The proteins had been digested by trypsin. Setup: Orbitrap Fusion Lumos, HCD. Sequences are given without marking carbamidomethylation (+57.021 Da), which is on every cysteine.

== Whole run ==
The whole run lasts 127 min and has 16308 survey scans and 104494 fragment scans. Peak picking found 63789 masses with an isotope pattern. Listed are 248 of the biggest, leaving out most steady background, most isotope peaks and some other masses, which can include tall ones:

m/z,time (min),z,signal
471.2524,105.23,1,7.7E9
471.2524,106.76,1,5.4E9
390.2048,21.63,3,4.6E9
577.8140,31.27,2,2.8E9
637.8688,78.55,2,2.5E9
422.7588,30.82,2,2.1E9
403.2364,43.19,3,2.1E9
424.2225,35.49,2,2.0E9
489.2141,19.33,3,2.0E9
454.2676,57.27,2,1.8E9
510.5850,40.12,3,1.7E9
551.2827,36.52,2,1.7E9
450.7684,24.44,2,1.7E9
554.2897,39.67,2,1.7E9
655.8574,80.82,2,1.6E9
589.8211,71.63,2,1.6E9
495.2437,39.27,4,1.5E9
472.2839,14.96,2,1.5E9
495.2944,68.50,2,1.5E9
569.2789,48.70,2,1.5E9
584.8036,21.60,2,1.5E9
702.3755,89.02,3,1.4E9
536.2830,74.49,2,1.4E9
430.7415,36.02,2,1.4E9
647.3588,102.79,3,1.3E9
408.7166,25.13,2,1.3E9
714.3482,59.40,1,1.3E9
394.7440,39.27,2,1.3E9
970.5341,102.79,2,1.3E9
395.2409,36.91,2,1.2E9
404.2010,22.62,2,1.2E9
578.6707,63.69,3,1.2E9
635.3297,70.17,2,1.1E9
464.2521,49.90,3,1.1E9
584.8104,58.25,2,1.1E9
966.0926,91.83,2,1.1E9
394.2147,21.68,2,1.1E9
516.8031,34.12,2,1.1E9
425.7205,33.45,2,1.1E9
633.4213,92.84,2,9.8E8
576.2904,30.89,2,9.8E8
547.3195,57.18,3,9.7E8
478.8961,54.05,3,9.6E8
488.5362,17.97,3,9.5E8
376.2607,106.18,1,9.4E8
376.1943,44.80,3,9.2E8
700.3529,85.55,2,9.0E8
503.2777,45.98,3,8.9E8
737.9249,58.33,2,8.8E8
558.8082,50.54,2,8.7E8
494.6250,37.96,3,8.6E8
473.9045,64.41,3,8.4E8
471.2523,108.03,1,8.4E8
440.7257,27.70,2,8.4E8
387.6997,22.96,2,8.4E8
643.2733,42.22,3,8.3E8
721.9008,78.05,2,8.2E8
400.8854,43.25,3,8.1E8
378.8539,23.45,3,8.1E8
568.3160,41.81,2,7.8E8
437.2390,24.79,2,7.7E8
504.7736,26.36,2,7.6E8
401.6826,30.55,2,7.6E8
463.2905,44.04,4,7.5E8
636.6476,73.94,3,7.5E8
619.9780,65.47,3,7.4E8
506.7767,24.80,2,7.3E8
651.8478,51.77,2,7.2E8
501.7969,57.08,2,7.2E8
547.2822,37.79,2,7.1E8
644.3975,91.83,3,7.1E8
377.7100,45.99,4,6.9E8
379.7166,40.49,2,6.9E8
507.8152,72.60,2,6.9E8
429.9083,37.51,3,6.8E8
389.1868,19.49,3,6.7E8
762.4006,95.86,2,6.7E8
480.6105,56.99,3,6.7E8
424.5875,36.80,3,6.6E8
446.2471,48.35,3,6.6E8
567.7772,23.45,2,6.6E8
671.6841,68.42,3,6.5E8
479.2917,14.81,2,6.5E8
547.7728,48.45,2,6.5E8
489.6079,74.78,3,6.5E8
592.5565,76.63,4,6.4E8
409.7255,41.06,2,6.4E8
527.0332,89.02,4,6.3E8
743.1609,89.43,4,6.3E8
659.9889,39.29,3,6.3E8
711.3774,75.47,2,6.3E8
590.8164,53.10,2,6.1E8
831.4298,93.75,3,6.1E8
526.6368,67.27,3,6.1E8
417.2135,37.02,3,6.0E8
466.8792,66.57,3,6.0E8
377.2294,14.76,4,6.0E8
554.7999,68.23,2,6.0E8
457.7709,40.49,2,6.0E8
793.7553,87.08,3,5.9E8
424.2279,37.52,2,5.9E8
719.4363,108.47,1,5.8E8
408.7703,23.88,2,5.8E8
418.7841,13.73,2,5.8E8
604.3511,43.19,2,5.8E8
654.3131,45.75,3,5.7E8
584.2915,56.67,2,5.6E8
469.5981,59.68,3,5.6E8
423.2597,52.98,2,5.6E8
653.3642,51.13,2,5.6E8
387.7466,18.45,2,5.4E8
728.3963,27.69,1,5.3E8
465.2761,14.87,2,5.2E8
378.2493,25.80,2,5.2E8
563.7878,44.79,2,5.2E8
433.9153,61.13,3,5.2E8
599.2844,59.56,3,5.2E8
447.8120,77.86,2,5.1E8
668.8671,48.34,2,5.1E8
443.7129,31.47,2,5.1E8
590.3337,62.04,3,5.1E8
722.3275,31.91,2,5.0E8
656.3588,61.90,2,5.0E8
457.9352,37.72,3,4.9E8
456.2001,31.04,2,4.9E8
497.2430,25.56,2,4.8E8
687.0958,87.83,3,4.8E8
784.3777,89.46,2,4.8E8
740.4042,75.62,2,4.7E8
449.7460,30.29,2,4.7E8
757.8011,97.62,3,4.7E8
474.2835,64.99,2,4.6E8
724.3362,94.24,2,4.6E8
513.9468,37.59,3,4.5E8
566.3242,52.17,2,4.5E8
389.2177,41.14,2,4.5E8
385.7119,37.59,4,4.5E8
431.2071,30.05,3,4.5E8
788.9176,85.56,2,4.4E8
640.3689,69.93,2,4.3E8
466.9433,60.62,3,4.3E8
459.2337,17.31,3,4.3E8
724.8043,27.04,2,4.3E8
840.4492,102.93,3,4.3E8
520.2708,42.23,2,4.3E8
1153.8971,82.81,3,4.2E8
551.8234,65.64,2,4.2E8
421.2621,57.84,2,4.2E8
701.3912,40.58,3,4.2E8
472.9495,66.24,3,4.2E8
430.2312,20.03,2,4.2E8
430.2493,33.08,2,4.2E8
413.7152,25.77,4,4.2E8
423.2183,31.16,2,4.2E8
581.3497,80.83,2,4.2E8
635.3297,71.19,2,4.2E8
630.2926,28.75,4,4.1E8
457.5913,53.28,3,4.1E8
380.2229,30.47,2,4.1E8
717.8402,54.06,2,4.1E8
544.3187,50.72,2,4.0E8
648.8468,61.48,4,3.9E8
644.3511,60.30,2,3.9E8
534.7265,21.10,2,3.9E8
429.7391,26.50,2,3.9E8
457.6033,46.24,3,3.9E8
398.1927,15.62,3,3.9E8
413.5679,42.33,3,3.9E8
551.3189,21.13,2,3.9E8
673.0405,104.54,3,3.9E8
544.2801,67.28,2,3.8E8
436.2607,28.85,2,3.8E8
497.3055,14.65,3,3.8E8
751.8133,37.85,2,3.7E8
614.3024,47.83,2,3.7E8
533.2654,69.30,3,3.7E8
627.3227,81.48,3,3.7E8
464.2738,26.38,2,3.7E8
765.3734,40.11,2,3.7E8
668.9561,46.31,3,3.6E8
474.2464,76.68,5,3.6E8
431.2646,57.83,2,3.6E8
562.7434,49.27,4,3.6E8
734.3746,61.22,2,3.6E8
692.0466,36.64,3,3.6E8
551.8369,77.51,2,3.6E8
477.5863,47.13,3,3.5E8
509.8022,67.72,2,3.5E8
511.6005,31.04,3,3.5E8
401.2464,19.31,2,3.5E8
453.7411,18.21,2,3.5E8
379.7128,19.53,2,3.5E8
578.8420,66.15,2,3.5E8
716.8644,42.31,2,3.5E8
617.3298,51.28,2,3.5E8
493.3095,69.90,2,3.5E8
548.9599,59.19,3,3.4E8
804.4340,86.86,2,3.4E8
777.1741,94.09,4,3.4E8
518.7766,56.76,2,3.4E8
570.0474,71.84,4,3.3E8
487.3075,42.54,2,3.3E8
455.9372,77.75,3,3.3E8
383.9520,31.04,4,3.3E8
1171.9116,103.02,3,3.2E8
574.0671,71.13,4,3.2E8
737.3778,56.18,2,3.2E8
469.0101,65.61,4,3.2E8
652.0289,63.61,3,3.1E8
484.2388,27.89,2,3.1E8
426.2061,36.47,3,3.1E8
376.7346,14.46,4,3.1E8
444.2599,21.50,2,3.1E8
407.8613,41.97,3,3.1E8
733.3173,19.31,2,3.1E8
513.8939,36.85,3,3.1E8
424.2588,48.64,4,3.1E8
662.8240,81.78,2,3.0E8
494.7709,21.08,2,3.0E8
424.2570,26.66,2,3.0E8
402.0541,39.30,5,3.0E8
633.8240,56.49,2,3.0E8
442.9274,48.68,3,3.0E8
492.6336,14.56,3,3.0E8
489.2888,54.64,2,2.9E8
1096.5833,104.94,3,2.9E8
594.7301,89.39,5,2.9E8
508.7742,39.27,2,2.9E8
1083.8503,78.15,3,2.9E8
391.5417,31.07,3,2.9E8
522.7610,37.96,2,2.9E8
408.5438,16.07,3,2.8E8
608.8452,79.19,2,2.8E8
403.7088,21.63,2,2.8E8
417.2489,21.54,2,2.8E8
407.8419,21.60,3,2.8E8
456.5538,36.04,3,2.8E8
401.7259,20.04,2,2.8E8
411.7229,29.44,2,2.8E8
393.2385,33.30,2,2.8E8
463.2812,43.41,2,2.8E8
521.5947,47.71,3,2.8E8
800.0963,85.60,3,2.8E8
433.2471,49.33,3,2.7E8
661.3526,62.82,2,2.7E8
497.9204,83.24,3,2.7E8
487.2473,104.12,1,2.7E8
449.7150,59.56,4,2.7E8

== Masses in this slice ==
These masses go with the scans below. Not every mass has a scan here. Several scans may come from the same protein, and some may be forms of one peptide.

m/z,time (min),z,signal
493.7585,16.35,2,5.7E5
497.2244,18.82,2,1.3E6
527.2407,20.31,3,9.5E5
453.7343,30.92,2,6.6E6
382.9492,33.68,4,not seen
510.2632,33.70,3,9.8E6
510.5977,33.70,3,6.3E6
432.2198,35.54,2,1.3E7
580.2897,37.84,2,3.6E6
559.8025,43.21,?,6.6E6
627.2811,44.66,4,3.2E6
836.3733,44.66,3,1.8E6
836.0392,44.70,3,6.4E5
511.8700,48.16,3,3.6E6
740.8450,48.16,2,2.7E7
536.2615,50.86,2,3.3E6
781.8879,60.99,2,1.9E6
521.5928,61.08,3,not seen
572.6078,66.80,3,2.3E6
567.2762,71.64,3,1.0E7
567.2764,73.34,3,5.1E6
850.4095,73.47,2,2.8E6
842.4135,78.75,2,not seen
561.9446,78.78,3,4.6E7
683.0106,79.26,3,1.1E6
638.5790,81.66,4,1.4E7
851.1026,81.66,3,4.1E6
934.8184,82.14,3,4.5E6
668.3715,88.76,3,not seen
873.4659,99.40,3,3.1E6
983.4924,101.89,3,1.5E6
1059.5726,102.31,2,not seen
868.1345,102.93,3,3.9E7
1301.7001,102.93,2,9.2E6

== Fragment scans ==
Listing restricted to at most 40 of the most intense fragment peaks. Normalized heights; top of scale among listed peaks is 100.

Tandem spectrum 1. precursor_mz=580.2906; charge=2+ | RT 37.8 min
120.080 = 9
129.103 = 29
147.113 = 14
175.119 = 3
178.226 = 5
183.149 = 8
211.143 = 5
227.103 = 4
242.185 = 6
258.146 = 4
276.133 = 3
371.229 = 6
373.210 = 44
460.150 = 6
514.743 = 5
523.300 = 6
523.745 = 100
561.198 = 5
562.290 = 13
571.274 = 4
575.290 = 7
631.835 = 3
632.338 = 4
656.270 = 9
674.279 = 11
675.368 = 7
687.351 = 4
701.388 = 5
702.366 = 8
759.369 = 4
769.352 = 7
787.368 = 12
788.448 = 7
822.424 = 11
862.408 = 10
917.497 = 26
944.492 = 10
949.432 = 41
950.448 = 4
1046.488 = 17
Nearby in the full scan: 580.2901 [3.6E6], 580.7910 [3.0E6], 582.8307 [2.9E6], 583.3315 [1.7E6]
Interpretation: LPSCDTIPEK 0.99
Fragment annotation: y(1)-H2O = 129.103 | y(1) = 147.113 | a(2) = 183.149 | b(2) = 211.143 | internal PE = 227.103 | y(2)-H2O = 258.146 | y(3) = 373.210 | internal PSCD = 460.150 | y(9)-H2O++ = 514.743 | y(9)++ = 523.745 | internal PSCDT = 561.198 | prec-H2O++ = 571.274 | b(6)-H2O = 656.270 | b(6) = 674.279 | y(6) = 702.366 | a(7) = 759.369 | b(7)-H2O = 769.352 | b(7) = 787.368 | y(7) = 862.408 | y(8) = 949.432 | y(9) = 1046.488

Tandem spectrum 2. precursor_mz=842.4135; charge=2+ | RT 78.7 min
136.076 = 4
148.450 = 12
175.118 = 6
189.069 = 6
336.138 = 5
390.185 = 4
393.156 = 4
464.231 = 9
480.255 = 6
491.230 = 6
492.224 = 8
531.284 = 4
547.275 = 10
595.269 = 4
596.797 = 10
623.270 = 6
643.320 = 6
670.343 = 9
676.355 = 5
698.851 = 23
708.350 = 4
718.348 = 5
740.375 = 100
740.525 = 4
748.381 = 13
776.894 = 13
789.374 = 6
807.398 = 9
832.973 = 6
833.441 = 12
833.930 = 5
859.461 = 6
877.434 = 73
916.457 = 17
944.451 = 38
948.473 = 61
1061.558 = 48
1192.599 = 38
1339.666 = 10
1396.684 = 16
Interpretation: MGVGFMLAHPYGFTR 0.99
Fragment annotation: immonium Y = 136.076 | y(1) = 175.118 | b(2) = 189.069 | internal GFM = 336.138 | a(5) = 464.231 | y(4) = 480.255 | b(5) = 492.224 | y(9)++ = 531.284 | y(10)++ = 596.797 | b(6) = 623.270 | y(5) = 643.320 | y(11)++ = 670.343 | y(12)++ = 698.851 | b(7)-H2O = 718.348 | y(6) = 740.375 | y(13)++ = 748.381 | y(14)++ = 776.894 | b(8)-H2O = 789.374 | b(8) = 807.398 | y(7) = 877.434 | a(9) = 916.457 | b(9) = 944.451 | y(8) = 948.473 | y(9) = 1061.558 | y(10) = 1192.599 | y(11) = 1339.666 | y(12) = 1396.684

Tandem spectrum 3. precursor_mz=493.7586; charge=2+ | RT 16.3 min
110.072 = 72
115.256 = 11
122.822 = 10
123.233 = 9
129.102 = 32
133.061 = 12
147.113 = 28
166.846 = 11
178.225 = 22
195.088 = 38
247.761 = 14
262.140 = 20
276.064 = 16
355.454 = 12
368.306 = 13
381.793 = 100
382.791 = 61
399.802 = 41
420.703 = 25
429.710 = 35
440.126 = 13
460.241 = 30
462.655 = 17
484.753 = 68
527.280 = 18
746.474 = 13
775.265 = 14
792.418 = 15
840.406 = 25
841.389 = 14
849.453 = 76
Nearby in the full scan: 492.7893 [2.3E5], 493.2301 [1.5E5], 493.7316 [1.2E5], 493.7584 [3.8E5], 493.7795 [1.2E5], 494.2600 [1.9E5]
Interpretation: HGGFKPTDK 0.98
Fragment annotation: immonium H = 110.072 | y(1)-H2O = 129.102 | y(1) = 147.113 | b(2) = 195.088 | y(2) = 262.140 | b(8)++ = 420.703 | y(4) = 460.241 | prec-H2O++ = 484.753 | b(5) = 527.280 | y(7) = 792.418 | b(8) = 840.406 | y(8) = 849.453

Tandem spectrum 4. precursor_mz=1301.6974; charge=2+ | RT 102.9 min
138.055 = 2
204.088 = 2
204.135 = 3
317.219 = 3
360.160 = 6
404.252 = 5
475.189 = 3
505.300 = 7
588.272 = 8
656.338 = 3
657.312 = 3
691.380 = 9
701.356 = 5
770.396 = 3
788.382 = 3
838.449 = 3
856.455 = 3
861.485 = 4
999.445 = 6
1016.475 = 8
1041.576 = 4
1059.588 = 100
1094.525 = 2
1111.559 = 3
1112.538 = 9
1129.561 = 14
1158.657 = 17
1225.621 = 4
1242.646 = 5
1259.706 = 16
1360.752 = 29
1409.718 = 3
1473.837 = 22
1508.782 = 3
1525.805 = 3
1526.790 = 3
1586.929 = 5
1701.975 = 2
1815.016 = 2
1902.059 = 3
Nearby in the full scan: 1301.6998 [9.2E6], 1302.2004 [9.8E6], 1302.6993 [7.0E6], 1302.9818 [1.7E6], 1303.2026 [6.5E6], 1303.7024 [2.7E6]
Interpretation: LDMLDLSNNLLTTVPTGLWTSLGK 0.99
Fragment annotation: y(2) = 204.135 | y(3) = 317.219 | b(3) = 360.160 | y(4) = 404.252 | internal DMLD = 475.189 | y(5) = 505.300 | b(5) = 588.272 | internal PTGLWT = 656.338 | y(6) = 691.380 | b(6) = 701.356 | b(7) = 788.382 | y(8) = 861.485 | b(9)-NH3 = 999.445 | b(9) = 1016.475 | y(10)-H2O = 1041.576 | y(10) = 1059.588 | b(10)-H2O = 1111.559 | b(10)-NH3 = 1112.538 | b(10) = 1129.561 | y(11) = 1158.657 | b(11)-NH3 = 1225.621 | b(11) = 1242.646 | y(12) = 1259.706 | y(13) = 1360.752 | y(14) = 1473.837 | b(14)-H2O = 1525.805 | b(14)-NH3 = 1526.790 | y(15) = 1586.929 | y(17) = 1815.016

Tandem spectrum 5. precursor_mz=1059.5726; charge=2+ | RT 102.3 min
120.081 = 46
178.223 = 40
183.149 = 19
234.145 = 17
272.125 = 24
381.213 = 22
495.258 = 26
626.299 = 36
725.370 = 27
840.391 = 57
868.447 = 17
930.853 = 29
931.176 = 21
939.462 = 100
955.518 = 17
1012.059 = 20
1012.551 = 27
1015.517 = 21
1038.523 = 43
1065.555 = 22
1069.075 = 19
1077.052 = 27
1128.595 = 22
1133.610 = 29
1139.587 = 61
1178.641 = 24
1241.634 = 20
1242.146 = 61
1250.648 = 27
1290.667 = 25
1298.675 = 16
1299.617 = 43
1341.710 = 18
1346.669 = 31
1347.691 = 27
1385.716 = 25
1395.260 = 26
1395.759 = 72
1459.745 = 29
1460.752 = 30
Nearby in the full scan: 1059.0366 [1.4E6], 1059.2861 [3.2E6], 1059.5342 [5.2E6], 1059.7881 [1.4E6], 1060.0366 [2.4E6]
Interpretation: ILSSSGILSMLFYTDSAIAK with an M+1 precursor 0.80 or anything else 0.20
Fragment annotation: immonium F = 120.081 | y(8) = 868.447 | y(9) = 1015.517 | y(10) = 1128.595 | y(11)-H2O = 1241.634 | y(12) = 1346.669 | y(13) = 1459.745 | y(13) isotope = 1460.752

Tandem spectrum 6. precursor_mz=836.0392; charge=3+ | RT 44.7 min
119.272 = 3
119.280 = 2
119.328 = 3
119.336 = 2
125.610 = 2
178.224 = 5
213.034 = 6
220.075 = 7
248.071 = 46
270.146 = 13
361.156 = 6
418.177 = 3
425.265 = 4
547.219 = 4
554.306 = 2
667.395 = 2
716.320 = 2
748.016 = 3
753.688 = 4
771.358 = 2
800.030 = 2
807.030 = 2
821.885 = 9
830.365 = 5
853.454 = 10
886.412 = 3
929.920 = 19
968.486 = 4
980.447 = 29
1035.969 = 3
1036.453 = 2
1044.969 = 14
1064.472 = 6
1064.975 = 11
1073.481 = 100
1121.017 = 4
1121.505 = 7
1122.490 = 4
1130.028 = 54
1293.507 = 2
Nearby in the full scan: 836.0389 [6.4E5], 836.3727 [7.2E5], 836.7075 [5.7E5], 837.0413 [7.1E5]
Interpretation: SCIGETSETRQCEDGELEHLR 0.99
Fragment annotation: a(2) = 220.075 | b(2) = 248.071 | b(3) = 361.156 | b(4) = 418.177 | y(3) = 425.265 | b(5) = 547.219 | y(4) = 554.306 | y(5) = 667.395 | y(19)+++ = 753.688 | y(12)++ = 771.358 | y(20)+++ = 807.030 | y(13)++ = 821.885 | prec-NH3+++ = 830.365 | y(7) = 853.454 | y(14)++ = 886.412 | y(15)++ = 929.920 | y(8) = 968.486 | y(16)++ = 980.447 | y(17)-H2O++ = 1035.969 | y(17)-NH3++ = 1036.453 | y(17)++ = 1044.969 | y(18)-H2O++ = 1064.472 | y(18)-NH3++ = 1064.975 | y(18)++ = 1073.481 | y(19)-H2O++ = 1121.017 | b(10) = 1121.505 | y(19)++ = 1130.028

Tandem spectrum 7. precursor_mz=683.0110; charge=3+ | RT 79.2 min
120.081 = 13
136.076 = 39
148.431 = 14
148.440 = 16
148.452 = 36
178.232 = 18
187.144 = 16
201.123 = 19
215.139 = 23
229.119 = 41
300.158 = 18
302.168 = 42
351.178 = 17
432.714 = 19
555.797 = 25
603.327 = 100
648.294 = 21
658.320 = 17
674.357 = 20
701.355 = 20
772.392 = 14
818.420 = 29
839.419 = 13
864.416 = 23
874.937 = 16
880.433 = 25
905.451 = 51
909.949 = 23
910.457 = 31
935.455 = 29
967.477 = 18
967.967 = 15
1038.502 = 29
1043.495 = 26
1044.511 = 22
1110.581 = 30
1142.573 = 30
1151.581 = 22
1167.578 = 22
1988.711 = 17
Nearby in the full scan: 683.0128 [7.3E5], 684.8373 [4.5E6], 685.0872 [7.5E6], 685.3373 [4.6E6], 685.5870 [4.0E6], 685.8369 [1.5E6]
Interpretation: LDAAMAGHIYVSGSAPSFPR 0.90
Fragment annotation: immonium F = 120.081 | immonium Y = 136.076 | a(2) = 201.123 | b(2) = 229.119 | b(3) = 300.158 | y(5)++ = 302.168 | y(5) = 603.327 | y(6) = 674.357 | y(8) = 818.420 | b(9) = 880.433 | y(9) = 905.451 | y(18)++ = 909.949 | y(18)++ isotope = 910.457 | y(19)++ = 967.477 | b(10) = 1043.495 | b(11) = 1142.573 | y(11) = 1167.578

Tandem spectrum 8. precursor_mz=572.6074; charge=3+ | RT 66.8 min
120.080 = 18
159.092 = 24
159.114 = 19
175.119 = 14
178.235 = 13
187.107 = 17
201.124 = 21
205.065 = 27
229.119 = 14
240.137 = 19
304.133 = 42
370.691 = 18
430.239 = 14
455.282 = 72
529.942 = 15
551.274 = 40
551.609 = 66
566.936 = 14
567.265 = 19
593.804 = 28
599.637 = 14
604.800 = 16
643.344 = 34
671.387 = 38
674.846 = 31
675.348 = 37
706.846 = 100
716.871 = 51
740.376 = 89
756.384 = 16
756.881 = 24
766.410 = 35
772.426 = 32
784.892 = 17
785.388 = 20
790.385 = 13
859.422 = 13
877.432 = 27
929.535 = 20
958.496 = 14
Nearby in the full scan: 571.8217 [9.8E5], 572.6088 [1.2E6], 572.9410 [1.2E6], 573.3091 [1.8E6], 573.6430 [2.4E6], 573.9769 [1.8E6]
Against scan 2, the neutral mass is about 31.99 Da heavier. Recurring here: scan 2's y(1), y(6) and y(7).
Interpretation: M(+15.99)GVGFM(+15.99)LAHPYGFTR 0.99
Fragment annotation: immonium F = 120.080 | y(1) = 175.119 | b(2) = 205.065 | b(3)-CH4SO = 240.137 | b(3) = 304.133 | y(6)++ = 370.691 | prec-CH4SO+++ = 551.274 | prec-CH4SO+++ isotope = 551.609 | prec-NH3+++ = 566.936 | y(10)++ = 604.800 | y(12)-CH4SO++ = 674.846 | y(12)-CH4SO++ isotope = 675.348 | y(12)++ = 706.846 | y(6) = 740.376 | y(13)++ = 756.384 | y(13)++ isotope = 756.881 | y(14)++ = 784.892 | y(14)++ isotope = 785.388 | y(7)-H2O = 859.422 | y(7) = 877.432

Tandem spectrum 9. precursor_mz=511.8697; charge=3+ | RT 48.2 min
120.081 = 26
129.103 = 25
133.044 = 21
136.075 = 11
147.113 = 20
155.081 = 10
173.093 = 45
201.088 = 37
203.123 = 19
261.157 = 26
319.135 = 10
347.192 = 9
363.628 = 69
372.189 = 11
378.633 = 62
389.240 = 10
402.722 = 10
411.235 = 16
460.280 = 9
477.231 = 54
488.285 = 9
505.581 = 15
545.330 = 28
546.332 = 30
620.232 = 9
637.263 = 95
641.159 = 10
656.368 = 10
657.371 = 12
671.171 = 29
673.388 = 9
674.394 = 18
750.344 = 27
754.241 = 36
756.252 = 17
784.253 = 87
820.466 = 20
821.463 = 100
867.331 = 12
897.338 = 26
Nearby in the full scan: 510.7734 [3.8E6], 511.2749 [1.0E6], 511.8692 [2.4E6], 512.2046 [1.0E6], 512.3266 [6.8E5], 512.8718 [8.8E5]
Interpretation: MVGSQDILCSENK with an iron(III) ion in place of three protons (+52.911 Da); the site is not settled 0.90
Fragment annotation: y(1)-H2O = 129.103 | immonium C(cam) = 133.044 | y(1) = 147.113 | a(2) = 203.123 | y(2) = 261.157 | y(5)++ = 319.135 | y(3)-H2O = 372.189 | y(4) = 477.231 | y(5)-NH3 = 620.232 | y(5) = 637.263 | b(6) = 671.171 | y(6) = 750.344 | b(7) = 784.253 | b(8) = 897.338

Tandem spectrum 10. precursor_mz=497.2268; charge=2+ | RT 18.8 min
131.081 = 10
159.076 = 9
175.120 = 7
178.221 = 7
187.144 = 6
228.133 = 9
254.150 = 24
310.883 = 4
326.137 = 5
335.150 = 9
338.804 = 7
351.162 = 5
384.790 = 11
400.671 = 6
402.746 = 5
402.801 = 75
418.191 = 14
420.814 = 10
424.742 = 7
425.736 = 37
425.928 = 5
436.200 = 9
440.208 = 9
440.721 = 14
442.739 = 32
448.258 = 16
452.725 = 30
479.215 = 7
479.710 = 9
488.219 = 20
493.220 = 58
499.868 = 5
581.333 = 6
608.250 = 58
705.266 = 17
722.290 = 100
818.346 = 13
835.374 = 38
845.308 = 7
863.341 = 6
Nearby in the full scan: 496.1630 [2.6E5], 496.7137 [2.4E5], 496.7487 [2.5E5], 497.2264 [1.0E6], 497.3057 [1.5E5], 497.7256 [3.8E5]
Interpretation: GTLNDGTCR 0.99
Fragment annotation: a(2) = 131.081 | b(2) = 159.076 | y(1) = 175.120 | internal LN = 228.133 | b(3)-H2O = 254.150 | y(2) = 335.150 | y(7)++ = 418.191 | y(3) = 436.200 | prec-H2O++ = 488.219 | y(4) = 493.220 | y(5) = 608.250 | y(6)-NH3 = 705.266 | y(6) = 722.290 | y(7)-NH3 = 818.346 | y(7) = 835.374

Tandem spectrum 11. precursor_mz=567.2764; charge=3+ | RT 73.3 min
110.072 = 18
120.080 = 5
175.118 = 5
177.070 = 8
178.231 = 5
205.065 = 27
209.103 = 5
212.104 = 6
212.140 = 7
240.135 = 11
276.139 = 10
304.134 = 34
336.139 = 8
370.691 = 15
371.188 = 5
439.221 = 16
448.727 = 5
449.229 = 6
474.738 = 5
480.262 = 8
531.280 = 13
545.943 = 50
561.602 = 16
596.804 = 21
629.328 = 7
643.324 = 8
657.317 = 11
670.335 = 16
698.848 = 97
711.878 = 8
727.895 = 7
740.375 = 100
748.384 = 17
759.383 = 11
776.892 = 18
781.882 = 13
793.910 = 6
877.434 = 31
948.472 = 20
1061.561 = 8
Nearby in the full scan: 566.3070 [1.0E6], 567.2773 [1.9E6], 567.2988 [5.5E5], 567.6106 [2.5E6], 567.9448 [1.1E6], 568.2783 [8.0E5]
Against scan 8, this peptide measures about 15.99 Da lighter. The peaks in common include scan 8's b(2), b(3), y(1), y(6), y(6)++ and y(7). Moved by the same mass, divided by the ion's charge: that scan's y(10)++ to 596.804, y(12)++ to 698.848, y(13)++ to 748.384, y(14)++ to 776.892.
Interpretation: M(+15.99)GVGFMLAHPYGFTR 0.99
Fragment annotation: immonium H = 110.072 | immonium F = 120.080 | y(1) = 175.118 | a(2) = 177.070 | b(2) = 205.065 | internal AH = 209.103 | b(3)-CH4SO = 240.135 | a(3) = 276.139 | b(3) = 304.134 | internal GFM = 336.139 | y(6)++ = 370.691 | y(7)++ = 439.221 | y(8)++ = 474.738 | y(4) = 480.262 | y(9)++ = 531.280 | prec-CH4SO+++ = 545.943 | prec-NH3+++ = 561.602 | y(10)++ = 596.804 | y(5) = 643.324 | y(11)++ = 670.335 | y(12)++ = 698.848 | y(6) = 740.375 | y(13)++ = 748.384 | y(14)++ = 776.892 | y(7) = 877.434 | y(8) = 948.472 | y(9) = 1061.561

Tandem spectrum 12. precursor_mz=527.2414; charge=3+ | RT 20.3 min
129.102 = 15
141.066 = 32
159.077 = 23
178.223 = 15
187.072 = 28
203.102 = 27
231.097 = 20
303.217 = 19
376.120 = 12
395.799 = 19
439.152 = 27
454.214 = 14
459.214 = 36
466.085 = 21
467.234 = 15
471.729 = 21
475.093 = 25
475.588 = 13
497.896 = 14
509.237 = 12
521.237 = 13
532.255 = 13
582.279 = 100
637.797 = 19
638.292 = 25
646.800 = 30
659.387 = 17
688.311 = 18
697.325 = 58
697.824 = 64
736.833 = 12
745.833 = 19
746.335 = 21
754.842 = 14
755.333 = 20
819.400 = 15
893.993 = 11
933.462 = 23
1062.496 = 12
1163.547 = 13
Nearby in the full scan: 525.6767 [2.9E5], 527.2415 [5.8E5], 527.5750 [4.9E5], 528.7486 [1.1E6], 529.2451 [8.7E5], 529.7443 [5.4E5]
Interpretation: ADTETENCENIRK 0.99
Fragment annotation: y(1)-H2O = 129.102 | a(2) = 159.077 | b(2) = 187.072 | internal TE-CO = 203.102 | internal TE = 231.097 | y(2) = 303.217 | y(7)++ = 467.234 | prec-H2O+++ = 521.237 | y(9)++ = 582.279 | y(10)-H2O++ = 637.797 | y(10)-NH3++ = 638.292 | y(10)++ = 646.800 | y(5) = 659.387 | y(11)-H2O++ = 688.311 | y(11)++ = 697.325 | y(11)++ isotope = 697.824 | y(12)-H2O++ = 745.833 | y(12)-NH3++ = 746.335 | y(12)++ = 754.842 | y(7) = 933.462 | y(8) = 1062.496 | y(9) = 1163.547

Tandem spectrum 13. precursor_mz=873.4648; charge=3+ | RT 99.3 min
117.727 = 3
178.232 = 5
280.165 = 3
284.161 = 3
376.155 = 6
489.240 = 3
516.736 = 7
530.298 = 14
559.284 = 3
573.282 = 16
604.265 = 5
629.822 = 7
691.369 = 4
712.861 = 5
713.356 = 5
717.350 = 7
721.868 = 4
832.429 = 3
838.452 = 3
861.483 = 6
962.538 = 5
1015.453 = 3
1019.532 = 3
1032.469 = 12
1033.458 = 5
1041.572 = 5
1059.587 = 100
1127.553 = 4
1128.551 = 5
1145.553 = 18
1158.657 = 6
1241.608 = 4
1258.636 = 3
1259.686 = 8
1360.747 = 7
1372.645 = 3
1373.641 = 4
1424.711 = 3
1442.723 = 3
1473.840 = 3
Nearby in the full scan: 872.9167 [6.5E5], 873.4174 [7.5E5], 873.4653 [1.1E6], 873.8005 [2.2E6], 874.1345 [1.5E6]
Compared with scan 4, the neutral mass is about 15.99 Da heavier. Recurring here: scan 4's y(8), y(10), y(11), y(13) and y(14). Moved by the same mass: that scan's b(3) to 376.155, b(5) to 604.265, b(6) to 717.350, b(9) to 1032.469, b(10) to 1145.553.
Interpretation: LDM(+15.99)LDLSNNLLTTVPTGLWTSLGK 0.99
Fragment annotation: b(3) = 376.155 | b(4) = 489.240 | y(10)++ = 530.298 | b(5) = 604.265 | b(6) = 717.350 | y(8) = 861.483 | y(9) = 962.538 | b(9)-NH3 = 1015.453 | b(9) = 1032.469 | y(10)-H2O = 1041.572 | y(10) = 1059.587 | b(10)-H2O = 1127.553 | b(10) = 1145.553 | y(11) = 1158.657 | b(11)-NH3 = 1241.608 | b(11) = 1258.636 | y(13) = 1360.747 | b(13)-H2O = 1442.723 | y(14) = 1473.840

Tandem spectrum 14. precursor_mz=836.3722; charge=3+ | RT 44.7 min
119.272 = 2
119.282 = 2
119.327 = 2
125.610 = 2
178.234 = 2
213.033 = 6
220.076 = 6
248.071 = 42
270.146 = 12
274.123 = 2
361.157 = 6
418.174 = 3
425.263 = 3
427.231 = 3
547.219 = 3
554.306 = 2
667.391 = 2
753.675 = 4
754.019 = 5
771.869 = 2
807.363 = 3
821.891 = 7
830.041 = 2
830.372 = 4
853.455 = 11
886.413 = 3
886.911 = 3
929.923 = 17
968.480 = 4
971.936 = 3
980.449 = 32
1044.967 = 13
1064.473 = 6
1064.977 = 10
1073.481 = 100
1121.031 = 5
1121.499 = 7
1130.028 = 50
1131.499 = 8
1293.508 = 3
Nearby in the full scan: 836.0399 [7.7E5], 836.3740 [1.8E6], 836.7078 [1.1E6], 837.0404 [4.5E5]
Interpretation: SCIGETSETRQCEDGELEHLR with an M+1 precursor 0.99
Fragment annotation: a(2) = 220.076 | b(2) = 248.071 | internal CI = 274.123 | b(3) = 361.157 | b(4) = 418.174 | y(3) = 425.263 | y(7)++ = 427.231 | b(5) = 547.219 | y(4) = 554.306 | y(5) = 667.391 | y(13)++ = 821.891 | prec-H2O+++ = 830.041 | prec-NH3+++ = 830.372 | y(7) = 853.455 | y(14)++ = 886.413 | y(14)++ isotope = 886.911 | y(15)++ = 929.923 | y(8) = 968.480 | y(16)-NH3++ = 971.936 | y(16)++ = 980.449 | y(17)++ = 1044.967 | y(18)-H2O++ = 1064.473 | y(18)-NH3++ = 1064.977 | y(18)++ = 1073.481 | y(19)-H2O++ = 1121.031 | b(10) = 1121.499 | y(19)++ = 1130.028

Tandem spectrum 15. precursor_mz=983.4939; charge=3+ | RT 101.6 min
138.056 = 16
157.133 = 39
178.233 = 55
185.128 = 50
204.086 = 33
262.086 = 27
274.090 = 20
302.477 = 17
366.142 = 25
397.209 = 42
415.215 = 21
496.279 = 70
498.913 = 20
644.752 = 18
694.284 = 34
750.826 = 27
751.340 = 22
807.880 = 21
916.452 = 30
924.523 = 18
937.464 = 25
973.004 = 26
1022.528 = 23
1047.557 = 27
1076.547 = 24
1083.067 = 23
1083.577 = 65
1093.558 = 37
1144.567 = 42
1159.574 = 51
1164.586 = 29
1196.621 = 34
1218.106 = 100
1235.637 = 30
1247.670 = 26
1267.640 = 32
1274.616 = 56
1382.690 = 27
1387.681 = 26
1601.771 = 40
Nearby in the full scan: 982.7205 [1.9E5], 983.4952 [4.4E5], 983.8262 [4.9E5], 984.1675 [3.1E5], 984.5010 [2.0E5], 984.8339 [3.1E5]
Interpretation: ALETVFDEVIMVDVLDSGDSAHLTLMK 0.90
Fragment annotation: a(2) = 157.133 | b(2) = 185.128 | b(4)-H2O = 397.209 | b(4) = 415.215 | b(5)-H2O = 496.279 | y(17)++ = 916.452 | y(18)++ = 973.004 | y(19)++ = 1022.528 | y(21)++ = 1144.567 | y(11) = 1159.574 | y(22)++ = 1218.106 | y(23)++ = 1267.640 | y(12) = 1274.616 | y(25)++ = 1382.690 | y(13) = 1387.681 | y(15) = 1601.771

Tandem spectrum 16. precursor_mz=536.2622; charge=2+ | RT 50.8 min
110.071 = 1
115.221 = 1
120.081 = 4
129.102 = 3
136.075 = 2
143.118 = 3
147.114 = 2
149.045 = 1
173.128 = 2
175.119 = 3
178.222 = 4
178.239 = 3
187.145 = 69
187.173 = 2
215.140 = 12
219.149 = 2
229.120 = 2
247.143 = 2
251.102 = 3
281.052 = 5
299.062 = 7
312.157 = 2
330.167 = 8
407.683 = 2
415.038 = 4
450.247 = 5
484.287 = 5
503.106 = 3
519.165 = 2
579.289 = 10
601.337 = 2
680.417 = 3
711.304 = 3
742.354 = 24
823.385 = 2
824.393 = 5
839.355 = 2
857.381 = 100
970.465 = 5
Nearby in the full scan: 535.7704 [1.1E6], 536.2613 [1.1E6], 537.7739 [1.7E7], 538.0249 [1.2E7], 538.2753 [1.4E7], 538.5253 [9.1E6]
Interpretation: TLDYEQFR 0.99
Fragment annotation: immonium F = 120.081 | immonium Y = 136.075 | y(1) = 175.119 | a(2) = 187.145 | b(2) = 215.140 | internal LD = 229.120 | b(3)-H2O = 312.157 | b(3) = 330.167 | y(3) = 450.247 | y(4) = 579.289 | y(5) = 742.354 | y(6) = 857.381 | y(7) = 970.465

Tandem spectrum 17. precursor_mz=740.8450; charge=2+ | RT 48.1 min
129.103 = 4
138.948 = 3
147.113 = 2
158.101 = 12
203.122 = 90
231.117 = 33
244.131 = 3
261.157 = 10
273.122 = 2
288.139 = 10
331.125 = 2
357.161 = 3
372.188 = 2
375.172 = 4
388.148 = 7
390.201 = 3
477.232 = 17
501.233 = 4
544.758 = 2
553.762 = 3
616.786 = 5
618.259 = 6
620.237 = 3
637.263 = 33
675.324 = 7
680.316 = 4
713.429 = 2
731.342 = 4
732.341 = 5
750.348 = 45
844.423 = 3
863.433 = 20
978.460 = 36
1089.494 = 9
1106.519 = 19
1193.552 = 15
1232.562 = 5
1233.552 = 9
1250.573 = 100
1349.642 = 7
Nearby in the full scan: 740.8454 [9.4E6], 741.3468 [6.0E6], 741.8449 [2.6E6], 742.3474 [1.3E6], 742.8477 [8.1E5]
Compared with scan 9, this peptide measures about 52.91 Da lighter. The peaks in common include that scan's y(1), y(2), y(4), y(5) and y(6). Shifted by that mass: scan 9's b(6) to 618.259, b(7) to 731.342, b(8) to 844.423.
Interpretation: MVGSQDILCSENK 0.99
Fragment annotation: y(1)-H2O = 129.103 | y(1) = 147.113 | a(2) = 203.122 | b(2) = 231.117 | y(2)-NH3 = 244.131 | y(2) = 261.157 | internal GSQ = 273.122 | b(3) = 288.139 | internal SQD = 331.125 | b(4)-H2O = 357.161 | y(3)-H2O = 372.188 | b(4) = 375.172 | internal GSQD = 388.148 | y(3) = 390.201 | y(4) = 477.232 | y(9)-H2O++ = 544.758 | y(9)++ = 553.762 | y(11)-H2O++ = 616.786 | b(6) = 618.259 | y(5)-NH3 = 620.237 | y(5) = 637.263 | y(12)++ = 675.324 | b(7) = 731.342 | y(6) = 750.348 | b(8) = 844.423 | y(7) = 863.433 | y(8) = 978.460 | y(9)-NH3 = 1089.494 | y(9) = 1106.519 | y(10) = 1193.552 | y(11)-H2O = 1232.562 | y(11)-NH3 = 1233.552 | y(11) = 1250.573 | y(12) = 1349.642

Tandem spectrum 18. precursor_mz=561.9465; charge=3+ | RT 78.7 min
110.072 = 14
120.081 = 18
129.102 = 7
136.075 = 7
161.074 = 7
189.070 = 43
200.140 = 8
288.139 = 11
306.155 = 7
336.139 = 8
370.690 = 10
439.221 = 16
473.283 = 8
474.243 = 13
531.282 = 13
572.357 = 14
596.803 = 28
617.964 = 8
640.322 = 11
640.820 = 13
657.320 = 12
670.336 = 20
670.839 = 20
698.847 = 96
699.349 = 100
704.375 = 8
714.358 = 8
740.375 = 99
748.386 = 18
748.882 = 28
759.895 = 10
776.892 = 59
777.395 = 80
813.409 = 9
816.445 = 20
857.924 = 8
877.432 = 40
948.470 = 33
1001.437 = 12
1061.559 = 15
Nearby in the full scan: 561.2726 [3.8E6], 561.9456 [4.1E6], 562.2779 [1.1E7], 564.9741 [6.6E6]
Same neutral mass as scan 2, at another charge and at about the same time. Recurring here: scan 2's y(8), y(9), y(9)++, y(10)++, y(11)++, y(12)++, y(13)++ and y(14)++.
Interpretation: MGVGFMLAHPYGFTR 0.99
Fragment annotation: immonium H = 110.072 | immonium F = 120.081 | immonium Y = 136.075 | a(2) = 161.074 | b(2) = 189.070 | b(3) = 288.139 | internal AHP = 306.155 | internal GFM = 336.139 | y(6)++ = 370.690 | y(7)++ = 439.221 | y(9)++ = 531.282 | y(10)++ = 596.803 | y(11)++ = 670.336 | y(11)++ isotope = 670.839 | y(12)++ = 698.847 | y(12)++ isotope = 699.349 | y(6) = 740.375 | y(13)++ = 748.386 | y(13)++ isotope = 748.882 | y(14)++ = 776.892 | y(14)++ isotope = 777.395 | y(7) = 877.432 | y(8) = 948.470 | y(9) = 1061.559

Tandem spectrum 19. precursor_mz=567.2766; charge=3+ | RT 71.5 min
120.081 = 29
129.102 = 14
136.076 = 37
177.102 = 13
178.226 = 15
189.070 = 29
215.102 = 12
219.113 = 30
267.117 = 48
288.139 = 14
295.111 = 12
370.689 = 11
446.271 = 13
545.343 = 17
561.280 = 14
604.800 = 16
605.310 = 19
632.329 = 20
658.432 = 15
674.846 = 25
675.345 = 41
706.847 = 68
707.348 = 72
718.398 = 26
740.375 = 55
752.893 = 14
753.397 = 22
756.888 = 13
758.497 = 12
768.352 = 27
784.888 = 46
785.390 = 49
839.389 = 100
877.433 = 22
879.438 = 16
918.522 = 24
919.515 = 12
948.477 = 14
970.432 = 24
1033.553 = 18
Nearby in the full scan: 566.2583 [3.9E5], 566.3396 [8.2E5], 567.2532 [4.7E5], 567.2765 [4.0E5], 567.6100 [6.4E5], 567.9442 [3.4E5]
Same precursor as scan 11, but 2 min earlier. A modification may sit on another residue here, which would move the fragments between the two sites. Recurring here: that scan's y(6), y(6)++, y(7) and y(8).
Interpretation: MGVGFM(+15.99)LAHPYGFTR 0.99
Fragment annotation: immonium F = 120.081 | immonium Y = 136.076 | b(2) = 189.070 | b(3) = 288.139 | y(6)++ = 370.689 | prec-H2O+++ = 561.280 | y(10)++ = 604.800 | y(12)-CH4SO++ = 674.846 | y(12)-CH4SO++ isotope = 675.345 | y(12)++ = 706.847 | y(12)++ isotope = 707.348 | y(6) = 740.375 | y(14)-CH4SO++ = 752.893 | y(14)-CH4SO++ isotope = 753.397 | y(14)++ = 784.888 | y(14)++ isotope = 785.390 | y(7) = 877.433 | y(8) = 948.477

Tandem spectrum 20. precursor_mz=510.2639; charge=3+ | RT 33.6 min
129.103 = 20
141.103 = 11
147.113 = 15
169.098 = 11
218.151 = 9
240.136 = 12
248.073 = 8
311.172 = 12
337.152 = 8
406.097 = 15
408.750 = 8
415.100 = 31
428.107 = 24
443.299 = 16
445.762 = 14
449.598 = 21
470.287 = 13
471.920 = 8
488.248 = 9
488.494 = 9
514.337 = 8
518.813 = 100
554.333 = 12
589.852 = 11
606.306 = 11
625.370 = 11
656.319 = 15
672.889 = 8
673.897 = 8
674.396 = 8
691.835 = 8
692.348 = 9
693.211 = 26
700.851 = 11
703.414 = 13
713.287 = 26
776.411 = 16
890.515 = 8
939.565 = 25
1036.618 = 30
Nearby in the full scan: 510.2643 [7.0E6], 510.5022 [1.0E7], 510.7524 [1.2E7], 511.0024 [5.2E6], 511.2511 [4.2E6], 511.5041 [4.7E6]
Interpretation: DDRPNDLSLREAK 0.90
Fragment annotation: y(1)-H2O = 129.103 | y(1) = 147.113 | y(2) = 218.151 | y(7)++ = 408.750 | y(12)+++ = 471.920 | b(11)++ = 656.319 | b(12)++ = 691.835 | y(6) = 703.414 | b(6) = 713.287

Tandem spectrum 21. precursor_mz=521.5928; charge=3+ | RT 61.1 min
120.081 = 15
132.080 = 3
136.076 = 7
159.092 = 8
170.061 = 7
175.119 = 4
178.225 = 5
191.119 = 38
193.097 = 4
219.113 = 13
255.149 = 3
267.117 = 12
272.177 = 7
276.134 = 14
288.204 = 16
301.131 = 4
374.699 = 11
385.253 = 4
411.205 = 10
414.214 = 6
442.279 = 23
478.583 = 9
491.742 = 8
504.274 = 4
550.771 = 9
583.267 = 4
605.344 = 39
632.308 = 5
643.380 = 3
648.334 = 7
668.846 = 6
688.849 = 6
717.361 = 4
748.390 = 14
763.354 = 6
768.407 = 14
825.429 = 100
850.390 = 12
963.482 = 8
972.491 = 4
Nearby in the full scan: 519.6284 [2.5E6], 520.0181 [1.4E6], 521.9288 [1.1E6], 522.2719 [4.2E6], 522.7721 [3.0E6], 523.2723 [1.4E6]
Interpretation: WIYHLSDGSTDLR 0.99
Fragment annotation: immonium Y = 136.076 | immonium W = 159.092 | y(1) = 175.119 | a(2) = 272.177 | y(2) = 288.204 | internal IYH = 414.214 | y(4) = 504.274 | y(10)++ = 550.771 | y(11)++ = 632.308 | y(6) = 648.334 | y(12)++ = 688.849 | y(7) = 763.354 | y(8) = 850.390 | y(9) = 963.482
Probable co-eluting peptide: AFGYYGPLR [z=2] - b(2) = 219.113 | b(3) = 276.134 | y(4) = 442.279 | y(5) = 605.344 | y(6) = 768.407 | y(7) = 825.429 | y(8) = 972.491

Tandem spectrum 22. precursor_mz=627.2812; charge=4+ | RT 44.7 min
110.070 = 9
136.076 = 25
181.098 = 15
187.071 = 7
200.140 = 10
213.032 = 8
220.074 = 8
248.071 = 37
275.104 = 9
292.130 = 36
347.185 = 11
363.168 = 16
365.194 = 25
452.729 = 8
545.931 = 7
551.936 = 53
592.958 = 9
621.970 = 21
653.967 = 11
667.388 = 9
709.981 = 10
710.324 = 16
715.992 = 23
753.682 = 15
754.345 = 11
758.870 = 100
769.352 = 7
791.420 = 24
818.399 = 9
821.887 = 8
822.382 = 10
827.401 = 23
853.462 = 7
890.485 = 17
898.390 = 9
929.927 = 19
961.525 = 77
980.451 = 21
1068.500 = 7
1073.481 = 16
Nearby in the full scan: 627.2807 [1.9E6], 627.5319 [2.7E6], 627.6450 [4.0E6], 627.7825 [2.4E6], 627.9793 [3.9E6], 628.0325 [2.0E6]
The same neutral mass as scan 6, in a different charge state and at about the same time. Shared peaks include scan 6's b(2), y(5), y(7), y(13)++, y(15)++, y(16)++, y(18)++ and y(19)+++.
Interpretation: SCIGETSETRQCEDGELEHLR 0.90
Fragment annotation: immonium H = 110.070 | a(2) = 220.074 | b(2) = 248.071 | y(16)+++ = 653.967 | y(5) = 667.388 | y(18)+++ = 715.992 | y(19)+++ = 753.682 | y(13)++ = 821.887 | y(13)++ isotope = 822.382 | y(7) = 853.462 | y(15)++ = 929.927 | y(16)++ = 980.451 | y(18)++ = 1073.481

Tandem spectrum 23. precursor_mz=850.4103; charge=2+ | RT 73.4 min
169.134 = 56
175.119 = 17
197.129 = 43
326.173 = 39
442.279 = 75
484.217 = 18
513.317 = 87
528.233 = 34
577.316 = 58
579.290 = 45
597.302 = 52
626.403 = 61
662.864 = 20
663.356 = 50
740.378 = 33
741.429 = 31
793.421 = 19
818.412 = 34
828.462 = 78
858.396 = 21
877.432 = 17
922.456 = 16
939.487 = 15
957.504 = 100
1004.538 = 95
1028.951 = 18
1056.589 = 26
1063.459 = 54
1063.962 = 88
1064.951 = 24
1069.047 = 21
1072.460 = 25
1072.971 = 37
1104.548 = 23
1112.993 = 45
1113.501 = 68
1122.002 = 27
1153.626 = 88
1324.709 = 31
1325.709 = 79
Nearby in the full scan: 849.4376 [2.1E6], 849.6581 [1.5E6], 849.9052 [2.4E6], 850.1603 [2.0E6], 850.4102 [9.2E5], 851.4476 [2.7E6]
The same neutral mass as scan 11, at another charge and at about the same time. A modification may sit on another residue here, which would move the fragments between the two sites. The peaks in common include that scan's y(1), y(6) and y(7).
Interpretation: MGVGFM(+15.99)LAHPYGFTR 0.50 or M(+15.99)GVGFMLAHPYGFTR 0.10 or anything else 0.40
Fragment annotation for the first candidate: y(1) = 175.119 | y(6) = 740.378 | prec-CH4SO++ = 818.412 | y(7) = 877.432
Probable co-eluting peptide: SGTHTLPVEQGDM(+15.99)QGHFSMSVPVESDIAPVAR [z=4] - y(4) = 442.279 | b(5) = 484.217 | y(5) = 513.317 | b(6) = 597.302 | y(7) = 741.429 | b(8) = 793.421 | y(8) = 828.462 | y(9) = 957.504 | y(11) = 1153.626

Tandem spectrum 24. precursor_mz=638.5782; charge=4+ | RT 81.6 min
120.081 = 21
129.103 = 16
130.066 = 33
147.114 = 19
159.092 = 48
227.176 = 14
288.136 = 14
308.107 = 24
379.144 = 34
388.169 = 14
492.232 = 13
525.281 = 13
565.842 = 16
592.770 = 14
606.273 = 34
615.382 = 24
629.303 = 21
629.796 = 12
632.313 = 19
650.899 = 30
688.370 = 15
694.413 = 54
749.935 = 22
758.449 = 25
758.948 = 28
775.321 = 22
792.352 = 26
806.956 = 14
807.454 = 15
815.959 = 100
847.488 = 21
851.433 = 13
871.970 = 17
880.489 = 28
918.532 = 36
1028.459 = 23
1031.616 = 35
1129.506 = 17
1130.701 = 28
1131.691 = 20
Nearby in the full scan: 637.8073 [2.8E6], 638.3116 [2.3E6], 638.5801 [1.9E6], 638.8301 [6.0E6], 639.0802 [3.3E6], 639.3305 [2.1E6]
Interpretation: FCALNWEDQSAVVLATVDKEKK 0.99
Fragment annotation: immonium F = 120.081 | y(1)-H2O = 129.103 | y(1) = 147.114 | immonium W = 159.092 | b(2) = 308.107 | b(3) = 379.144 | b(4) = 492.232 | y(10)++ = 565.842 | b(5) = 606.273 | y(11)++ = 615.382 | y(12)++ = 650.899 | y(13)++ = 694.413 | y(14)-NH3++ = 749.935 | y(14)++ = 758.449 | y(14)++ isotope = 758.948 | b(6)-NH3 = 775.321 | b(6) = 792.352 | y(15)-H2O++ = 806.956 | y(15)-NH3++ = 807.454 | y(15)++ = 815.959 | y(7) = 847.488 | y(16)-NH3++ = 871.970 | y(16)++ = 880.489 | y(8) = 918.532 | y(9) = 1031.616

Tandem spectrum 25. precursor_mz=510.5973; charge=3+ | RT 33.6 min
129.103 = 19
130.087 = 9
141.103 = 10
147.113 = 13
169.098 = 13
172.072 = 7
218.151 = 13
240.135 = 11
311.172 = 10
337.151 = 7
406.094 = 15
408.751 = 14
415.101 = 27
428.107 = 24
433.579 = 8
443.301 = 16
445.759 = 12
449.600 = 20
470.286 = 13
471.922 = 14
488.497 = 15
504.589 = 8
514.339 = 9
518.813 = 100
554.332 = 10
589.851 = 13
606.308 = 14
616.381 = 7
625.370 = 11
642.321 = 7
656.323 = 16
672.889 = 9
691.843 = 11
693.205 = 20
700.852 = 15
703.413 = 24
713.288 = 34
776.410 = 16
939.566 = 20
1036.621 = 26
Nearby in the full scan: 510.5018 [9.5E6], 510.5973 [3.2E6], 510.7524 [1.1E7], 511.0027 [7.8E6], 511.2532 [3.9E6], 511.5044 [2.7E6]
Interpretation: DDRPNDLSLREAK with an M+1 precursor 0.90
Fragment annotation: y(1)-H2O = 129.103 | y(1)-NH3 = 130.087 | y(1) = 147.113 | y(2) = 218.151 | y(7)++ = 408.751 | y(11)+++ = 433.579 | y(12)+++ = 471.922 | prec-NH3+++ = 504.589 | y(5) = 616.381 | b(11)++ = 656.323 | b(12)++ = 691.843 | y(6) = 703.413 | b(6) = 713.288

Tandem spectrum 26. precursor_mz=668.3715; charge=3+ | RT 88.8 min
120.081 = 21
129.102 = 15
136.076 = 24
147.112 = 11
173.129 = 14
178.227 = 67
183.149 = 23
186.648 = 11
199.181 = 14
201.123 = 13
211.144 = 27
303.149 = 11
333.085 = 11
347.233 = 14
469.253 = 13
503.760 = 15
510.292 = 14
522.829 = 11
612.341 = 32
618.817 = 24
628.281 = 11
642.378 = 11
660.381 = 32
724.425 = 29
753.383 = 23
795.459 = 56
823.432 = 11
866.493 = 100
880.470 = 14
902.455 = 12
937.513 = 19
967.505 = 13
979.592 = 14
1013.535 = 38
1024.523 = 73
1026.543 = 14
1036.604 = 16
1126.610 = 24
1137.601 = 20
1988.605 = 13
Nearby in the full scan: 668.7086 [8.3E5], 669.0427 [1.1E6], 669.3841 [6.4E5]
Interpretation: RIGVFSYGSGLAATLYSLK 0.99
Fragment annotation: immonium F = 120.081 | y(1)-H2O = 129.102 | immonium Y = 136.076 | y(1) = 147.112 | internal SL-CO = 173.129 | internal SL = 201.123 | y(3) = 347.233 | b(10)-H2O++ = 503.760 | y(4) = 510.292 | b(6)-H2O = 642.378 | b(6) = 660.381 | y(6) = 724.425 | y(7) = 795.459 | b(7) = 823.432 | y(8) = 866.493 | b(8) = 880.470 | b(9) = 967.505 | y(9) = 979.592 | b(10) = 1024.523 | y(10) = 1036.604 | b(11) = 1137.601

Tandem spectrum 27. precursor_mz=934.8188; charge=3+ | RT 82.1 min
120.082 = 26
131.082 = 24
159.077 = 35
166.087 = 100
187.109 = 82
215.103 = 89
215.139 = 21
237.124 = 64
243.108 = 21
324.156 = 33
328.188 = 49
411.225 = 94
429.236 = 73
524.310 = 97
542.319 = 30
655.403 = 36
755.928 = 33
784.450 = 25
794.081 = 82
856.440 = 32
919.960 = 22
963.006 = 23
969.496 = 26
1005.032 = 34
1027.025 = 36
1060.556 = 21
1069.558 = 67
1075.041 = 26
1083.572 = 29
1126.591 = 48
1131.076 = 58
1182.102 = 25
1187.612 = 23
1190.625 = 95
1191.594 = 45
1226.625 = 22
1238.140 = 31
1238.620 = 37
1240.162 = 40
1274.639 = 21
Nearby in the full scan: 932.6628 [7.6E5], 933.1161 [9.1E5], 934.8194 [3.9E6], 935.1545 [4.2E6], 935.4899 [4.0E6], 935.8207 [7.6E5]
Interpretation: DVLTIIEKPTGSKQPAGCLENQVSAF 0.99
Fragment annotation: immonium F = 120.082 | internal TG-CO = 131.082 | internal TG = 159.077 | y(1) = 166.087 | a(2) = 187.109 | b(2) = 215.103 | internal LT = 215.139 | y(2) = 237.124 | internal NQ = 243.108 | y(3) = 324.156 | b(3) = 328.188 | b(4)-H2O = 411.225 | b(4) = 429.236 | b(5)-H2O = 524.310 | b(5) = 542.319 | b(6) = 655.403 | b(14)++ = 755.928 | b(7) = 784.450 | b(19)++ = 1005.032 | b(20)-H2O++ = 1060.556 | b(20)++ = 1069.558 | b(21)++ = 1126.591 | y(21)++ = 1131.076 | b(22)-NH3++ = 1182.102 | y(22)++ = 1187.612 | b(22)++ = 1190.625 | y(23)++ = 1238.140 | b(23)++ = 1240.162 | b(24)-H2O++ = 1274.639

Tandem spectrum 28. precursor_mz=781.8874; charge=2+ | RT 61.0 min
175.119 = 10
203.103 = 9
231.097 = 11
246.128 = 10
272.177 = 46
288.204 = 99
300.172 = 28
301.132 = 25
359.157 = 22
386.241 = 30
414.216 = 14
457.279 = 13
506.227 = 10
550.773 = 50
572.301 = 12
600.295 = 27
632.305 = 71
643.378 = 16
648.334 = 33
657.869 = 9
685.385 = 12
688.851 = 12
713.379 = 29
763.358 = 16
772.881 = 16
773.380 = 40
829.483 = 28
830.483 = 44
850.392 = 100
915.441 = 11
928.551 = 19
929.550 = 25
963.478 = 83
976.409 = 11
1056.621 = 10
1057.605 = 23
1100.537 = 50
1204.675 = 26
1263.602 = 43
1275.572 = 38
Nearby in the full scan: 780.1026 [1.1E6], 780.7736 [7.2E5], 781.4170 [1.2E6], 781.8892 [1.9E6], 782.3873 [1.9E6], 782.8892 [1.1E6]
The same neutral mass as scan 21, in a different charge state and at about the same time. Recurring here: scan 21's y(2), y(6), y(7), y(8), y(9), y(10)++, y(11)++ and y(12)++.
Interpretation: WIYHLSDGSTDLR 0.99
Fragment annotation: y(1) = 175.119 | a(2) = 272.177 | y(2) = 288.204 | b(2) = 300.172 | internal YH = 301.132 | internal IYH = 414.216 | y(10)++ = 550.773 | a(4) = 572.301 | b(4) = 600.295 | y(11)++ = 632.305 | y(6) = 648.334 | a(5) = 685.385 | y(12)++ = 688.851 | b(5) = 713.379 | y(7) = 763.358 | prec-H2O++ = 772.881 | prec-NH3++ = 773.380 | y(8) = 850.392 | b(7) = 915.441 | y(9) = 963.478 | y(10) = 1100.537 | y(11) = 1263.602 | b(11) = 1275.572
Probable co-eluting peptide: TEQFQVSVSVAPAAK [z=2] - b(2) = 231.097 | b(3) = 359.157 | y(4) = 386.241 | y(5) = 457.279 | b(4) = 506.227 | y(7) = 643.378 | y(9) = 829.483 | y(10) = 928.551

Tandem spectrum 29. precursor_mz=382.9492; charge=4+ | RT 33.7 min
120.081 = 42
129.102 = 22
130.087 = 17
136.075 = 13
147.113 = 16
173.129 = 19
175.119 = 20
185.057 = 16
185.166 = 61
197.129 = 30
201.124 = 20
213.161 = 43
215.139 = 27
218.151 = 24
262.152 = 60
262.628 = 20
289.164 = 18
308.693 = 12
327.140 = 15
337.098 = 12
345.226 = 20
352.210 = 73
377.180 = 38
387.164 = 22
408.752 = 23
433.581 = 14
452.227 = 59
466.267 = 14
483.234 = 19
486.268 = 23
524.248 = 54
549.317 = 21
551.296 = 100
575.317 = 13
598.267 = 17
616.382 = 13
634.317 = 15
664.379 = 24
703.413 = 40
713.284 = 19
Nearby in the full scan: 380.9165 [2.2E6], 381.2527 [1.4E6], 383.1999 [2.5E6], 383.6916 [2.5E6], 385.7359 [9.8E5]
Same neutral mass as scan 20, in a different charge state and at about the same time. Recurring here: that scan's b(6), y(1), y(2), y(6) and y(7)++.
Interpretation: DDRPNDLSLREAK 0.99
Fragment annotation: y(1)-H2O = 129.102 | y(1)-NH3 = 130.087 | y(1) = 147.113 | y(2)-NH3 = 201.124 | y(2) = 218.151 | y(5)++ = 308.693 | y(6)++ = 352.210 | b(3) = 387.164 | y(7)++ = 408.752 | y(11)+++ = 433.581 | y(8)++ = 466.267 | internal DRPN = 483.234 | y(4)-NH3 = 486.268 | b(5) = 598.267 | y(5) = 616.382 | y(6) = 703.413 | b(6) = 713.284

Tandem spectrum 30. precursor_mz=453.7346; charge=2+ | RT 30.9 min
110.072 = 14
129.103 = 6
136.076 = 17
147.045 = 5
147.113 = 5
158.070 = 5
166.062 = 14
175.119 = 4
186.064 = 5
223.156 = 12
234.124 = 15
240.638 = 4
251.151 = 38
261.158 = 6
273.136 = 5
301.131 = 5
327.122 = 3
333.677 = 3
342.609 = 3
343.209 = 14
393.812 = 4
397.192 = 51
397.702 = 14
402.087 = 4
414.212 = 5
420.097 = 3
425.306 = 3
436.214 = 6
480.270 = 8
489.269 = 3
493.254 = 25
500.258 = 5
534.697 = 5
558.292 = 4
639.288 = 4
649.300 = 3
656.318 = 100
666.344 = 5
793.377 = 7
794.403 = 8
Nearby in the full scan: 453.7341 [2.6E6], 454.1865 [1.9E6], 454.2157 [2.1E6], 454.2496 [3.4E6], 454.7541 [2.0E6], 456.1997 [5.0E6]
Interpretation: LHYFNGR 0.99
Fragment annotation: immonium H = 110.072 | immonium Y = 136.076 | y(1) = 175.119 | a(2) = 223.156 | b(2) = 251.151 | internal HY-CO = 273.136 | internal HY = 301.131 | y(6)++ = 397.192 | b(3) = 414.212 | y(4) = 493.254 | y(5)-NH3 = 639.288 | y(5) = 656.318 | y(6) = 793.377

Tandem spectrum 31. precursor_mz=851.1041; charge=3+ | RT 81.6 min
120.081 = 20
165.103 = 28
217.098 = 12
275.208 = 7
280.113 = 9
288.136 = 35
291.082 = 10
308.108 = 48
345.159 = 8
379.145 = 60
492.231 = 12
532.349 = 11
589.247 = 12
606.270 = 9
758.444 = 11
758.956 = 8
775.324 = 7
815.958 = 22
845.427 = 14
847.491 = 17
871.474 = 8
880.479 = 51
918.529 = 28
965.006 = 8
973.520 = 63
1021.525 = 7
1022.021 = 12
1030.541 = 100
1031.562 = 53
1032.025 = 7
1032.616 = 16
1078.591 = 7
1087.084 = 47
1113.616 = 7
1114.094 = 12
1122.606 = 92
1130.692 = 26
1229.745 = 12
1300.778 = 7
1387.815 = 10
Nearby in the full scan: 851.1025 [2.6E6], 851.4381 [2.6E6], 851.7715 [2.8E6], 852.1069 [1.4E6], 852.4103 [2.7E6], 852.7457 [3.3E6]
Same neutral mass as scan 24, in a different charge state and at about the same time. The peaks in common include scan 24's b(3), b(4), b(5), y(7), y(8), y(14)++, y(15)++ and y(16)++.
Interpretation: FCALNWEDQSAVVLATVDKEKK 0.99
Fragment annotation: immonium F = 120.081 | y(2) = 275.208 | a(2) = 280.113 | b(2) = 308.108 | internal CAL = 345.159 | b(3) = 379.145 | b(4) = 492.231 | y(4) = 532.349 | b(5)-NH3 = 589.247 | b(5) = 606.270 | y(14)++ = 758.444 | b(6)-NH3 = 775.324 | y(15)++ = 815.958 | prec-NH3+++ = 845.427 | y(7) = 847.491 | y(16)-H2O++ = 871.474 | y(16)++ = 880.479 | y(8) = 918.529 | y(17)-NH3++ = 965.006 | y(17)++ = 973.520 | y(18)-NH3++ = 1022.021 | y(18)++ = 1030.541 | y(19)++ = 1087.084 | y(20)-NH3++ = 1114.094 | y(20)++ = 1122.606 | y(10) = 1130.692 | y(11) = 1229.745 | y(12) = 1300.778 | y(13) = 1387.815

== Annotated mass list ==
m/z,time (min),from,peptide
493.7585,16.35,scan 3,HGGFKPTDK
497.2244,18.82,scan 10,GTLNDGTCR
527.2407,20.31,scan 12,ADTETENCENIRK
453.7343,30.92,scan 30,LHYFNGR
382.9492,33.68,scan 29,DDRPNDLSLREAK
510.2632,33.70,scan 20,DDRPNDLSLREAK
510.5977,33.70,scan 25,DDRPNDLSLREAK with an M+1 precursor
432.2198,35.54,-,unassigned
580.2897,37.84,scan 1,LPSCDTIPEK
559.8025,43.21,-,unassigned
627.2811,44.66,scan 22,SCIGETSETRQCEDGELEHLR
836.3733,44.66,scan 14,SCIGETSETRQCEDGELEHLR with an M+1 precursor
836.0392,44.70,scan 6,SCIGETSETRQCEDGELEHLR
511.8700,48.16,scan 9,MVGSQDILCSENK + an iron(III) ion in place of three protons (+52.911 Da) (site open)
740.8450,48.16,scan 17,MVGSQDILCSENK
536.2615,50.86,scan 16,TLDYEQFR
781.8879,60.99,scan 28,WIYHLSDGSTDLR
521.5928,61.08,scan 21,WIYHLSDGSTDLR
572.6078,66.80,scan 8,M(+15.99)GVGFM(+15.99)LAHPYGFTR
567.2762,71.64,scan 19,MGVGFM(+15.99)LAHPYGFTR
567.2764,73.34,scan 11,M(+15.99)GVGFMLAHPYGFTR
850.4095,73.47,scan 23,MGVGFM(+15.99)LAHPYGFTR (uncertain)
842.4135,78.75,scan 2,MGVGFMLAHPYGFTR
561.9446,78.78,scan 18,MGVGFMLAHPYGFTR
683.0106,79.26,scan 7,LDAAMAGHIYVSGSAPSFPR
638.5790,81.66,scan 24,FCALNWEDQSAVVLATVDKEKK
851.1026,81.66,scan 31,FCALNWEDQSAVVLATVDKEKK
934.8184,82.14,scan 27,DVLTIIEKPTGSKQPAGCLENQVSAF
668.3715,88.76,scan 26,RIGVFSYGSGLAATLYSLK
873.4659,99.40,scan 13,LDM(+15.99)LDLSNNLLTTVPTGLWTSLGK
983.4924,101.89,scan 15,ALETVFDEVIMVDVLDSGDSAHLTLMK
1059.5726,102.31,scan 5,ILSSSGILSMLFYTDSAIAK with an M+1 precursor (uncertain)
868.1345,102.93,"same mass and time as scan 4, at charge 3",LDMLDLSNNLLTTVPTGLWTSLGK
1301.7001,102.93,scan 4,LDMLDLSNNLLTTVPTGLWTSLGK